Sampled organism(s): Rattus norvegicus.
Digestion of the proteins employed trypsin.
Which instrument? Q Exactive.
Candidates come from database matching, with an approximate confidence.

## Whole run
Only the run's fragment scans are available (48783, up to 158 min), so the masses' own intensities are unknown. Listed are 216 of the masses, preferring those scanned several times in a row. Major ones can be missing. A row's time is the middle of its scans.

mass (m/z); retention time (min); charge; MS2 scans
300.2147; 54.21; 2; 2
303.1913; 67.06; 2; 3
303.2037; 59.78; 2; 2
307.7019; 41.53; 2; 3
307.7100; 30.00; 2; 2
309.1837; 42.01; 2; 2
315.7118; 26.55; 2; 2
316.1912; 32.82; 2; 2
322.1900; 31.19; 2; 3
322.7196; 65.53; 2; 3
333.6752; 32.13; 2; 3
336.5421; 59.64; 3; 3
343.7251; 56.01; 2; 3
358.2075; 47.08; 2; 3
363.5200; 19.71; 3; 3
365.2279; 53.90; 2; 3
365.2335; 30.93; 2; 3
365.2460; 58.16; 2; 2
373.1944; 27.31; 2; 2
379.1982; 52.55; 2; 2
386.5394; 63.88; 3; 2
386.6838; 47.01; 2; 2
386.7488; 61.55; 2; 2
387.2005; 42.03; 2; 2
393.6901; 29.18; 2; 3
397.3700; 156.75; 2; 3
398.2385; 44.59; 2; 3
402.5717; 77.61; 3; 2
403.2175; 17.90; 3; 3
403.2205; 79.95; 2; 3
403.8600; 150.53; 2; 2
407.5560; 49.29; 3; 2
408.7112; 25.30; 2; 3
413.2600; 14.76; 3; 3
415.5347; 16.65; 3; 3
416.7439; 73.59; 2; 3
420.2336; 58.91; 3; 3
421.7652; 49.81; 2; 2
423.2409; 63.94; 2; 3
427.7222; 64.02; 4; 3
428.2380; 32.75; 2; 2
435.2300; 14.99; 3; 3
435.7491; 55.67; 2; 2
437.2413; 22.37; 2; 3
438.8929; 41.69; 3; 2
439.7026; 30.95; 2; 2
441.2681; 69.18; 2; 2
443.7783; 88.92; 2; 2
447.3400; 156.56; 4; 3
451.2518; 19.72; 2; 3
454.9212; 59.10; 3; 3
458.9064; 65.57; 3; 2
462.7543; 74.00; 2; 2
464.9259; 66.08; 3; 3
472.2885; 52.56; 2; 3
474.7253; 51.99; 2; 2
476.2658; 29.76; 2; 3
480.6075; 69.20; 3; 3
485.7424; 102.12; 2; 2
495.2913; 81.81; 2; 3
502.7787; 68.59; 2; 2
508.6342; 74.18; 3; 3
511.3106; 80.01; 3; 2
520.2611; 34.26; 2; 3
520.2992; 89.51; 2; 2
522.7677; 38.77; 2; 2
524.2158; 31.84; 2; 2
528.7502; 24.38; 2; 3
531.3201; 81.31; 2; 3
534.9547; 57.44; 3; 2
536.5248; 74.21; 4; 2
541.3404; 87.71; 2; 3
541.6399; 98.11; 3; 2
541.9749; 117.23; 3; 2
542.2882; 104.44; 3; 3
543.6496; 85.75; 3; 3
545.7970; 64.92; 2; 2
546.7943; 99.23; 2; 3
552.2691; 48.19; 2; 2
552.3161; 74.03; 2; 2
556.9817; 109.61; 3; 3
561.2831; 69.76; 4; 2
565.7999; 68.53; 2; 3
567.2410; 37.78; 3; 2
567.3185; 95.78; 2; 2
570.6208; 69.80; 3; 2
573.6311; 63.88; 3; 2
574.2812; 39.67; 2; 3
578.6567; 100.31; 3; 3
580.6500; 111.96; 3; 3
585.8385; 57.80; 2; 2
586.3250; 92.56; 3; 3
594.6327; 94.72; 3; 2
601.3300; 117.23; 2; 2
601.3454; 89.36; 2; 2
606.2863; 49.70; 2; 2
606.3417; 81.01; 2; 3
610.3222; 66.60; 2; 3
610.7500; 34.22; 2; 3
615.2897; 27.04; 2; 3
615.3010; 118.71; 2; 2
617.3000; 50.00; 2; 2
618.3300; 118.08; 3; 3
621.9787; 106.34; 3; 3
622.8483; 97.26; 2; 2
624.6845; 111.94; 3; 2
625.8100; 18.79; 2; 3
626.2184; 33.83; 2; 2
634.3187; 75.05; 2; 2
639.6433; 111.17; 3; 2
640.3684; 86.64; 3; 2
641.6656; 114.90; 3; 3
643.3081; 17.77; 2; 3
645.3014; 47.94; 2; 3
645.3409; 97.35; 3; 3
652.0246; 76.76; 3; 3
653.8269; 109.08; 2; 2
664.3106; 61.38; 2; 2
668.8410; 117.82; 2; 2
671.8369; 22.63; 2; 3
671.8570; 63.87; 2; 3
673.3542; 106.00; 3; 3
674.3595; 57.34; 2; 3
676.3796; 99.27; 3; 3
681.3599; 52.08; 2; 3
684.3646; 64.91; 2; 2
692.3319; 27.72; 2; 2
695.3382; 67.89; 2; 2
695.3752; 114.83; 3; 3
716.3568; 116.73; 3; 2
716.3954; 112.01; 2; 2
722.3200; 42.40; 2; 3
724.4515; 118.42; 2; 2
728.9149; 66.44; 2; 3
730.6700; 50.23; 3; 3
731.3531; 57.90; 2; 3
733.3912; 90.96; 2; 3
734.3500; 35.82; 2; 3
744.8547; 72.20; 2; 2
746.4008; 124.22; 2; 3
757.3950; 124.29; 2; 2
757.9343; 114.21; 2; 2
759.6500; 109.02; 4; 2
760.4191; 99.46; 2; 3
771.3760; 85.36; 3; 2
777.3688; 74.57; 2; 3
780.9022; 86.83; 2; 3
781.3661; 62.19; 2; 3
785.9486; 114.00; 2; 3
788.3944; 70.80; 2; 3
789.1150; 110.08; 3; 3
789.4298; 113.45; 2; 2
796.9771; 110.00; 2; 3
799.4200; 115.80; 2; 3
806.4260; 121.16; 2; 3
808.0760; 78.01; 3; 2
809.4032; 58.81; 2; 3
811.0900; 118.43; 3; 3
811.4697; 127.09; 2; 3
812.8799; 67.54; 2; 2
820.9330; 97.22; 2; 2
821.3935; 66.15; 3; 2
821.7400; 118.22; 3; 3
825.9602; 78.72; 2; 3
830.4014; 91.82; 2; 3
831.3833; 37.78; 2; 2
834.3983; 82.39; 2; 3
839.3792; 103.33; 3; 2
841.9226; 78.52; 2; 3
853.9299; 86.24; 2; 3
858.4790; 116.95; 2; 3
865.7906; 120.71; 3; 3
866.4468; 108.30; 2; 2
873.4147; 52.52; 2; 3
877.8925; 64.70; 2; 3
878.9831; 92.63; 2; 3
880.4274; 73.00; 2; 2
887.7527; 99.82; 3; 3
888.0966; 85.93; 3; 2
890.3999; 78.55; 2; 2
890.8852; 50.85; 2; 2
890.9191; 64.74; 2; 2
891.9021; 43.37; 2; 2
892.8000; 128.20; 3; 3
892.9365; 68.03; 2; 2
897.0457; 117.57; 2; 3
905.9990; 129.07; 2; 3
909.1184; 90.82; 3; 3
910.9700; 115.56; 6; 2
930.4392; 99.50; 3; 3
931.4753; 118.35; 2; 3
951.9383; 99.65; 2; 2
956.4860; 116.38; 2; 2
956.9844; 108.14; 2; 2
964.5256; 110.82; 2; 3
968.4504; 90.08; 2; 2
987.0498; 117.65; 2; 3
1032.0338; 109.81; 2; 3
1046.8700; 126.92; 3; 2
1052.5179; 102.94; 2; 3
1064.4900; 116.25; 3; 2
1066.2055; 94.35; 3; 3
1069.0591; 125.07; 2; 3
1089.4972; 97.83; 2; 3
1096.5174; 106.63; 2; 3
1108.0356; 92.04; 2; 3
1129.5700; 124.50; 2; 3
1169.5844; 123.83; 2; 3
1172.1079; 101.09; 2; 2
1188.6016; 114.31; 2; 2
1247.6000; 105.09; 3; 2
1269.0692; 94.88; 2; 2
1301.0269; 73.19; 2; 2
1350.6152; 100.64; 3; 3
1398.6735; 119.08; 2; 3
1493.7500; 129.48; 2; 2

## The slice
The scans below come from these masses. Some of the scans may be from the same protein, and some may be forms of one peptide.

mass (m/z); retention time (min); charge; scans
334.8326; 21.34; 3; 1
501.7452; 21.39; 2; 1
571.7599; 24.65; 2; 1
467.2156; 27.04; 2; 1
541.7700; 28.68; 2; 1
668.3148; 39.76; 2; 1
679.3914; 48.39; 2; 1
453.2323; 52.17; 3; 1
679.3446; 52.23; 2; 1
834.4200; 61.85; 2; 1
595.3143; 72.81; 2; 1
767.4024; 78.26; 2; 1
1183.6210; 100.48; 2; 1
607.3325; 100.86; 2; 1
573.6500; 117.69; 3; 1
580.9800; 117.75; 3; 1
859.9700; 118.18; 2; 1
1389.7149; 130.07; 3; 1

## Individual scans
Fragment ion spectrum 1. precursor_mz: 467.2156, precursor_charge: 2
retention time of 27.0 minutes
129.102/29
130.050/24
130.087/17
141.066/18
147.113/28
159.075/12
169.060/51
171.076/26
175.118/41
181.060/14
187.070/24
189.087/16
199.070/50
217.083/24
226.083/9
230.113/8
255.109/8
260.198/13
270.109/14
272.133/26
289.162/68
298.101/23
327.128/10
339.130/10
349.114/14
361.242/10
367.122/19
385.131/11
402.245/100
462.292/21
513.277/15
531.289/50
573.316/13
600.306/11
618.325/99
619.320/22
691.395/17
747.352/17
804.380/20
First choice: EGESEINR
Assignment confidence: 0.99
Fragment ions:
ion	m/z
y1+	175.118
y2+	289.162
y3+	402.245
y4+	531.289
y5+	618.325
y6+	747.352
y7+	804.380
b2+	187.070
y2-NH3+	272.133
y4-H2O+	513.277
y5-H2O+	600.306
b2-H2O+	169.060
b3-H2O+	298.101
b4-H2O+	385.131
a2+	159.075
int ES-CO	189.087
int ES-H2O	199.070
int ES	217.083

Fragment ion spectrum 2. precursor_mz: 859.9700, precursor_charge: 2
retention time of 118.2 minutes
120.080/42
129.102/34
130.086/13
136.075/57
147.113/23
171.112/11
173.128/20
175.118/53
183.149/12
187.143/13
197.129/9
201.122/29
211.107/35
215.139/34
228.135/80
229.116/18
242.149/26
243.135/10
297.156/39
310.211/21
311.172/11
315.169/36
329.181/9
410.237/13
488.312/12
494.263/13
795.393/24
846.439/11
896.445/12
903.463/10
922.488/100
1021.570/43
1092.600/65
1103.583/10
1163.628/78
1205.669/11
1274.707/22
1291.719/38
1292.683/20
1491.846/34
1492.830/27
First choice: VQSLQAAVGTFESILR
Assignment confidence: 0.99
Fragment ions:
ion	m/z
y1+	175.118
y4+	488.312
y8+	922.488
y9+	1021.570
y10+	1092.600
y11+	1163.628
y12+	1291.719
y14+	1491.846
b2+	228.135
b3+	315.169
b2-NH3+	211.107
b3-H2O+	297.156
b4-H2O+	410.237
int AV	171.112
int SL-CO	173.128
int SL	201.122
int LQ	242.149
int QSL-H2O	311.172
int QSL	329.181
immonium F	120.080

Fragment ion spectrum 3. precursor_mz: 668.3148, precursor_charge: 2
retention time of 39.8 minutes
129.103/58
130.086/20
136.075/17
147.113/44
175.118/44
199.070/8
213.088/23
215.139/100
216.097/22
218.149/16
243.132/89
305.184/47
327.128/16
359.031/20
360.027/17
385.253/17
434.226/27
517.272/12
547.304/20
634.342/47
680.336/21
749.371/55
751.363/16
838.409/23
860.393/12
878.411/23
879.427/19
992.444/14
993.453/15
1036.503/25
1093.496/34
First choice: IETNEN[Deamidated]SLESAK
Assignment confidence: 0.99
Fragment ions:
ion	m/z
y1+	147.113
y2+	218.149
y3+	305.184
y4+	434.226
y5+	547.304
y6+	634.342
y7+	749.371
y8+	878.411
y9+	992.444
y10+	1093.496
b2+	243.132
y1-H2O+	129.103
y1-NH3+	130.086
y8-H2O+	860.393
a2+	215.139
int TN	216.097
y9+ iso1	993.453

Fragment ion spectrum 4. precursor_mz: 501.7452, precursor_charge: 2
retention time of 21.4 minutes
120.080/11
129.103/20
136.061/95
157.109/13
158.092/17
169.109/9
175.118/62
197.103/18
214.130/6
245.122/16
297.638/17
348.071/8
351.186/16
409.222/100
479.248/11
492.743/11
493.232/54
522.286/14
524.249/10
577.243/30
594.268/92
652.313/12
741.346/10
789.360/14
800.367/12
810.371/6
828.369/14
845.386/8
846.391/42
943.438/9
First choice: RGHQDFSR
Assignment confidence: 0.99
Fragment ions:
ion	m/z
y1+	175.118
y3+	409.222
y4+	524.249
y5+	652.313
y6+	789.360
y7+	846.391
b2+	214.130
b3+	351.186
b4+	479.248
b5+	594.268
b5++	297.638
b6+	741.346
b7+	828.369
y1-H2O+	157.109
y1-NH3+	158.092
y2-NH3+	245.122
b2-NH3+	197.103
b5-NH3+	577.243
b7-H2O+	810.371
precursor-H2O++	492.743
precursor-NH3++	493.232
immonium F	120.080

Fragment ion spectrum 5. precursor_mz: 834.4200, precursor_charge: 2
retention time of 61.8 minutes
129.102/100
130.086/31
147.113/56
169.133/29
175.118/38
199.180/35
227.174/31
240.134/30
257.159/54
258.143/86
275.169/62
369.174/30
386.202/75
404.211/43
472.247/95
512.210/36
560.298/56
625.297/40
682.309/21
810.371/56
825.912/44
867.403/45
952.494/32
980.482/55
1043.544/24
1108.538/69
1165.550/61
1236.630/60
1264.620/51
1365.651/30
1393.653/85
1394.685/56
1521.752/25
First choice: [Gln->pyro-Glu]-QRDELGQGLQGVEQK
Assignment confidence: 0.99
Fragment ions:
ion	m/z
y1+	147.113
y2+	275.169
y3+	404.211
y5+	560.298
y10+	1043.544
b4+	512.210
b5+	625.297
b6+	682.309
b7+	810.371
b8+	867.403
b9+	980.482
b10+	1108.538
b11+	1165.550
b12+	1264.620
b13+	1393.653
b14+	1521.752
y1-H2O+	129.102
y1-NH3+	130.086
y2-H2O+	257.159
y2-NH3+	258.143
y3-H2O+	386.202
a12+	1236.630
precursor-NH3++	825.912

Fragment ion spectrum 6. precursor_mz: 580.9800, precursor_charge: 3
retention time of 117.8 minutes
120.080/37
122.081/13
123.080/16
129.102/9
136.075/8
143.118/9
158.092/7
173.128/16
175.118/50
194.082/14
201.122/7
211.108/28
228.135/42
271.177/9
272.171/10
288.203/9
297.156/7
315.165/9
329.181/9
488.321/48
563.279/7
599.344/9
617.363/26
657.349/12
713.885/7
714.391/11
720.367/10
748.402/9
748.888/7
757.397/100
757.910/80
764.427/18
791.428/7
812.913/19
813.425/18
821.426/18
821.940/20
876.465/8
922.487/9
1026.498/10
First choice: unassigned

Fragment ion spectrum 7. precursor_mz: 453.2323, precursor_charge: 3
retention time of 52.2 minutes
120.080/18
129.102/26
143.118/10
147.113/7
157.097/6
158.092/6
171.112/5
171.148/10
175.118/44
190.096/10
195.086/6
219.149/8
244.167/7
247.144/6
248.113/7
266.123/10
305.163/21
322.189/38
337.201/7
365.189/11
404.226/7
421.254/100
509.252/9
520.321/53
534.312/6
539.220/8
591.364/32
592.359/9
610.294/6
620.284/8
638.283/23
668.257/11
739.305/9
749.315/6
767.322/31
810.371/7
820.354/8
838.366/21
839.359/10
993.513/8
First choice: VGAHGSEEAVVFR
Assignment confidence: 0.99
Fragment ions:
ion	m/z
y1+	175.118
y2+	322.189
y3+	421.254
y4+	520.321
y5+	591.364
y9+	993.513
b2+	157.097
b4+	365.189
b6+	509.252
b7+	638.283
b8+	767.322
b9+	838.366
y1-NH3+	158.092
y2-NH3+	305.163
y3-NH3+	404.226
b7-H2O+	620.284
b8-H2O+	749.315
b9-H2O+	820.354
a2+	129.102
a7+	610.294
a9+	810.371
int AV-CO	143.118
int AV	171.112
int HG	195.086
int VF-CO	219.149
int VF	247.144
int GAH	266.123
immonium F	120.080

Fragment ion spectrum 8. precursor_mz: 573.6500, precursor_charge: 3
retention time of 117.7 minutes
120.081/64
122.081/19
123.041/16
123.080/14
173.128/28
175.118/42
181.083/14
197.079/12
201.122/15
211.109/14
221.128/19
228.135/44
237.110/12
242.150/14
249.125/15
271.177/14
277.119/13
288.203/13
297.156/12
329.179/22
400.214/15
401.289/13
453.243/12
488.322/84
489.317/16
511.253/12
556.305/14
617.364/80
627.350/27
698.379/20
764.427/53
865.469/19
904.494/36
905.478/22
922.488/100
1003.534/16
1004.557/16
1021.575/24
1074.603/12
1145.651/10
The same neutral mass as scan 2, in a different charge state and at about the same time. The peaks in common include scan 2's b2+, y1+, y4+, y8+ and y9+.
First choice: VQSLQAAVGTFESILR
Assignment confidence: 0.99
Fragment ions:
ion	m/z
y1+	175.118
y2+	288.203
y3+	401.289
y4+	488.322
y5+	617.364
y6+	764.427
y7+	865.469
y8+	922.488
y9+	1021.575
b2+	228.135
b5+	556.305
b6+	627.350
b7+	698.379
y2-NH3+	271.177
y8-H2O+	904.494
y8-NH3+	905.478
y8-NH3++	453.243
y9-NH3+	1004.557
y10-H2O+	1074.603
y11-H2O+	1145.651
b2-NH3+	211.109
b3-H2O+	297.156
int SL-CO	173.128
int SL	201.122
int TF-CO	221.128
int LQ	242.150
int TF	249.125
int FE	277.119
int QSL	329.179
immonium F	120.081

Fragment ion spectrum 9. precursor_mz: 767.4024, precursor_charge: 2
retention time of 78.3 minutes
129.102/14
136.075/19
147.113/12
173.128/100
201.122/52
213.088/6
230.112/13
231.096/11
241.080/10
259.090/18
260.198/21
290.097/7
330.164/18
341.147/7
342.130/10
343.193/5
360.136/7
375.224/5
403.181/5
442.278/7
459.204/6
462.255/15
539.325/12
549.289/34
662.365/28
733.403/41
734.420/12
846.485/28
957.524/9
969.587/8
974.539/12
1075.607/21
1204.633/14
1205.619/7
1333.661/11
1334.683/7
First choice: SLEETQLALSSDLK
Assignment confidence: 0.99
Fragment ions:
ion	m/z
y1+	147.113
y2+	260.198
y3+	375.224
y4+	462.255
y5+	549.289
y6+	662.365
y7+	733.403
y8+	846.485
y9+	974.539
y10+	1075.607
y11+	1204.633
y12+	1333.661
b2+	201.122
b3+	330.164
b4+	459.204
y1-H2O+	129.102
y9-NH3+	957.524
a2+	173.128
int ET-H2O	213.088
int TQ	230.112
int ET	231.096
int EE-H2O	241.080
int EE	259.090
int SSD	290.097
int EET-H2O	342.130
int TQL	343.193
int EET	360.136
int LSSD	403.181

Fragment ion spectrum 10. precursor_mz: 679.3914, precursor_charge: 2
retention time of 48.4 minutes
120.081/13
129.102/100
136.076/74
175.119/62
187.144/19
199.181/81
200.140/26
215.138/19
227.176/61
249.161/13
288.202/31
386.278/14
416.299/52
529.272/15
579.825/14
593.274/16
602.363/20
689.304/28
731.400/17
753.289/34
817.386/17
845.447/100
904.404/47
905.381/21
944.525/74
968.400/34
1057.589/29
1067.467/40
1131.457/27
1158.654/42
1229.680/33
First choice: KATLVNEADKLR
Assignment confidence: 0.99
Fragment ions:
ion	m/z
y1+	175.119
y2+	288.202
y3+	416.299
y5+	602.363
y6+	731.400
y7+	845.447
y8+	944.525
y9+	1057.589
y10+	1158.654
y10++	579.825
y11+	1229.680
b2+	200.140
int TL-CO	187.144
int TL	215.138

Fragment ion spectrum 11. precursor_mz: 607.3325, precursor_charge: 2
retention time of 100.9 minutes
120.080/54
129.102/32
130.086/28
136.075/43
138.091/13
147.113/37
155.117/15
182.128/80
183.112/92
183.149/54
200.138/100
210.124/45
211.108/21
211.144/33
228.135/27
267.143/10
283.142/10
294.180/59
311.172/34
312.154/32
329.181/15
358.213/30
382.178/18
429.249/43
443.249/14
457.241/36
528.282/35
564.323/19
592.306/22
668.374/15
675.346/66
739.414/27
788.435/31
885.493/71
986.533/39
First choice: QVTPLFAYFK
Assignment confidence: 0.99
Fragment ions:
ion	m/z
y1+	147.113
y2+	294.180
y3+	457.241
y4+	528.282
y5+	675.346
y6+	788.435
y7+	885.493
y7++	443.249
y8+	986.533
b2+	228.135
b3+	329.181
y1-H2O+	129.102
y1-NH3+	130.086
b2-H2O+	210.124
b2-NH3+	211.108
b3-H2O+	311.172
b3-NH3+	312.154
b6-H2O+	668.374
b7-H2O+	739.414
a2+	200.138
int PL-CO	183.149
int PL	211.144
int PLF	358.213
int FAY	382.178
int PLFA	429.249
immonium F	120.080
immonium Y	136.075

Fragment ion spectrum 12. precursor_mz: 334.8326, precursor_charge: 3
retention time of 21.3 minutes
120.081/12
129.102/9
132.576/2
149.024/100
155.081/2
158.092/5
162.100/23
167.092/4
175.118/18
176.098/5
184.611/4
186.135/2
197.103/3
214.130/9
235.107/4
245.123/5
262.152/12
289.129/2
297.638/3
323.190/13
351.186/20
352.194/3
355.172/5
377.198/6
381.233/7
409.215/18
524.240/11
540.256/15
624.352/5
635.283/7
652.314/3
The same neutral mass as scan 4, in a different charge state and at about the same time. The peaks in common include scan 4's b2+, b3+, b5++, y1+, y3+, y4+ and y5+.
First choice: RGHQDFSR
Assignment confidence: 0.99
Fragment ions:
ion	m/z
y1+	175.118
y2+	262.152
y3+	409.215
y4+	524.240
y5+	652.314
b2+	214.130
b3+	351.186
b3++	176.098
b5++	297.638
y1-NH3+	158.092
y2-NH3+	245.123
y5-NH3+	635.283
b2-NH3+	197.103
b3-H2O++	167.092
b5-NH3++	289.129
a2+	186.135
a3+	323.190
int FS	235.107
immonium F	120.081

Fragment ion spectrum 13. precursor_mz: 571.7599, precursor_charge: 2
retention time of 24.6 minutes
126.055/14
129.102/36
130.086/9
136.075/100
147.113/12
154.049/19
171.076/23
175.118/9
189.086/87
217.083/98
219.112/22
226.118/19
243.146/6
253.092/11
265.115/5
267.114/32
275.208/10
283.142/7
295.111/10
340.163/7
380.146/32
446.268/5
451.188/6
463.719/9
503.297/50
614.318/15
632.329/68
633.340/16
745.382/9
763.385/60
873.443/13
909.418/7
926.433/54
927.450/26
First choice: SEYMEGGNKK
Assignment confidence: 0.99
Fragment ions:
ion	m/z
y1+	147.113
y2+	275.208
y4+	446.268
y5+	503.297
y6+	632.329
y7+	763.385
y8+	926.433
y8++	463.719
b2+	217.083
b3+	380.146
y1-H2O+	129.102
y1-NH3+	130.086
y6-H2O+	614.318
y8-NH3+	909.418
a2+	189.086
int NK	243.146
int YM-CO	267.114
int YM	295.111
immonium Y	136.075

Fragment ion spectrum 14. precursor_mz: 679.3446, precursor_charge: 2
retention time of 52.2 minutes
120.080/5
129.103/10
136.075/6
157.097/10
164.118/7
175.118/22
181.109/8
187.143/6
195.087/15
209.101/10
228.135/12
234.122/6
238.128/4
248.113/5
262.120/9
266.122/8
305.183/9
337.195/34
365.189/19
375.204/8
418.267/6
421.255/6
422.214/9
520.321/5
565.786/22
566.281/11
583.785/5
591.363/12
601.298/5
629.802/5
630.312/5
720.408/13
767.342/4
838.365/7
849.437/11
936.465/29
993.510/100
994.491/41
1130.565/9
Same neutral mass as scan 7, at another charge and at about the same time. The peaks in common include that scan's b2+, b4+, b9+, y1+, y3+, y4+, y5+ and y9+.
First choice: VGAHGSEEAVVFR
Assignment confidence: 0.99
Fragment ions:
ion	m/z
y1+	175.118
y3+	421.255
y4+	520.321
y5+	591.363
y6+	720.408
y7+	849.437
y8+	936.465
y9+	993.510
y10+	1130.565
y10++	565.786
y11++	601.298
y12++	629.802
b2+	157.097
b3+	228.135
b4+	365.189
b5+	422.214
b8+	767.342
b9+	838.365
a2+	129.103
a4+	337.195
int AH-CO	181.109
int HG	195.087
int AH	209.101
int GAH	266.122
immonium F	120.080

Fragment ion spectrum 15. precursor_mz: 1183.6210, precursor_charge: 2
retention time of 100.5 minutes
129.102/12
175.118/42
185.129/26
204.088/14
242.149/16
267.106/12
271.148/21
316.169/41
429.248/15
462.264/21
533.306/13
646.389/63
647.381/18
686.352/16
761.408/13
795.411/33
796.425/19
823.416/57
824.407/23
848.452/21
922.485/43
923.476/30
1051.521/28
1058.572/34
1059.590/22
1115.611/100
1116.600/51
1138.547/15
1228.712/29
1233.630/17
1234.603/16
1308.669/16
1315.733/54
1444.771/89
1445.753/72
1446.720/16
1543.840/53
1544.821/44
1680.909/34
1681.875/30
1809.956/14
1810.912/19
First choice: LAMLQEHVESLGPISDLASTVR
Assignment confidence: 0.99
Fragment ions:
ion	m/z
y1+	175.118
y4+	462.264
y5+	533.306
y6+	646.389
y7+	761.408
y8+	848.452
y10+	1058.572
y11+	1115.611
y12+	1228.712
y13+	1315.733
y14+	1444.771
y15+	1543.840
y16+	1680.909
y17+	1809.956
b2+	185.129
b3+	316.169
b4+	429.248
b6+	686.352
b7+	823.416
b8+	922.485
b9+	1051.521
b10+	1138.547
b12+	1308.669
b11-H2O+	1233.630
b11-NH3+	1234.603
int LQ	242.149

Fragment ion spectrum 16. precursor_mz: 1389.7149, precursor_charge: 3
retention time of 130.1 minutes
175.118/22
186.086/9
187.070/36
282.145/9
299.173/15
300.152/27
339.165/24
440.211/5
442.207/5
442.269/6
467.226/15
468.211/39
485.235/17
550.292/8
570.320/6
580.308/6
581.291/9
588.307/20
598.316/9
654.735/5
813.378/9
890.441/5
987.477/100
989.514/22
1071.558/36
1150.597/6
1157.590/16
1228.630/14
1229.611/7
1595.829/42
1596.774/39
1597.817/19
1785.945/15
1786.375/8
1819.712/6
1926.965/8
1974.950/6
First choice: QGLGELPGTVESLQEQVHLLLSQDPAQAAGLPPQDFLDR
Assignment confidence: 0.90
Fragment ions:
ion	m/z
y1+	175.118
y4+	550.292
y7+	890.441
y8+	987.477
y10+	1157.590
y11+	1228.630
y15+	1595.829
b2+	186.086
b3+	299.173
b5+	485.235
b6+	598.316
b3-NH3+	282.145
b4-NH3+	339.165
b5-H2O+	467.226
b5-NH3+	468.211
b6-H2O+	580.308
b6-NH3+	581.291
a6+	570.320
int GE	187.070
int LGE	300.152

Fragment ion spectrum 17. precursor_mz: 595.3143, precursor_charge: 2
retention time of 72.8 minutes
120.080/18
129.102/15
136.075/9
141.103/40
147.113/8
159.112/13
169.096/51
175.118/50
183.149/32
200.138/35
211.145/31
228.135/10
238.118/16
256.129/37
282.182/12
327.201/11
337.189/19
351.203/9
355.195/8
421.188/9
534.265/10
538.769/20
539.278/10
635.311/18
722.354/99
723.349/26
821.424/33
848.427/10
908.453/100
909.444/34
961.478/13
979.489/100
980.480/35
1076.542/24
First choice: LPASVSTIMDR
Assignment confidence: 0.99
Fragment ions:
ion	m/z
y1+	175.118
y3+	421.188
y4+	534.265
y5+	635.311
y6+	722.354
y7+	821.424
y8+	908.453
y9+	979.489
y10+	1076.542
y10++	538.769
b2+	211.145
b3+	282.182
y9-H2O+	961.478
b4-H2O+	351.203
a2+	183.149
int PA-CO	141.103
int PA	169.096
int PAS-H2O	238.118
int PAS	256.129

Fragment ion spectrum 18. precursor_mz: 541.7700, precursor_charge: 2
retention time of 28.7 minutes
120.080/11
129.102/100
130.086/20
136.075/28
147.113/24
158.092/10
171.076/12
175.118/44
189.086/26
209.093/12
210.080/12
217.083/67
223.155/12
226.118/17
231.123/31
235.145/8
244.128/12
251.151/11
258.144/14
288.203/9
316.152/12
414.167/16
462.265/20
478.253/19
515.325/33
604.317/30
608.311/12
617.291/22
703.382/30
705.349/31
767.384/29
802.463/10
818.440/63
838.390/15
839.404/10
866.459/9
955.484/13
First choice: SEVYGPM[Oxidation]KR
Assignment confidence: 0.90
Fragment ions:
ion	m/z
y1+	175.118
y5+	604.317
y6+	767.384
y7+	866.459
b2+	217.083
b3+	316.152
y1-NH3+	158.092
y7-CH4SO+	802.463
a2+	189.086
immonium Y	136.075

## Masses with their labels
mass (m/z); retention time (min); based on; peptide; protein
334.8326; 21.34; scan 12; RGHQDFSR; Ckap4
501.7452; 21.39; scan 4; RGHQDFSR; Ckap4
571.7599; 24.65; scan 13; SEYMEGGNKK; Anpep
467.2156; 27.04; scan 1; EGESEINR; Ckap4
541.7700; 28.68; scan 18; SEVYGPM[Oxidation]KR; Anpep
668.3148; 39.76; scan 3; IETNEN[Deamidated]SLESAK; Ckap4
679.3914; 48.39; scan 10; KATLVNEADKLR; Anpep
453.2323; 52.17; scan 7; VGAHGSEEAVVFR; Ckap4
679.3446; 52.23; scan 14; VGAHGSEEAVVFR; Ckap4
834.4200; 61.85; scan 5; [Gln->pyro-Glu]-QRDELGQGLQGVEQK; Ckap4
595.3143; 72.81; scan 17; LPASVSTIMDR; Anpep
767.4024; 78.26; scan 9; SLEETQLALSSDLK; Ckap4
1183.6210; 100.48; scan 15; LAMLQEHVESLGPISDLASTVR; Ckap4
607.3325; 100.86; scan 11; QVTPLFAYFK; Anpep
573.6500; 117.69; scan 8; VQSLQAAVGTFESILR; Ckap4
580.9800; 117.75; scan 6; unlabelled; -
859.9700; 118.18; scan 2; VQSLQAAVGTFESILR; Ckap4
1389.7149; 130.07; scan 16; QGLGELPGTVESLQEQVHLLLSQDPAQAAGLPPQDFLDR; Ckap4

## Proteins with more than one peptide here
- Scans 1, 2, 3, 4, 5, 7, 8, 9, 12, 14, 15 and 16: 9 peptides of Cytoskeleton-associated protein 4 (Ckap4, D3ZH41). These scans cover residues 118-156, 171-178, 362-374, 428-463, 467-505 and 540-551 of its 575 residues.
- Scans 10, 11, 13, 17 and 18: 5 peptides of Aminopeptidase N (Anpep, P15684). These scans cover residues 196-205, 532-542, 711-719, 724-733 and 817-828 of its 965 residues.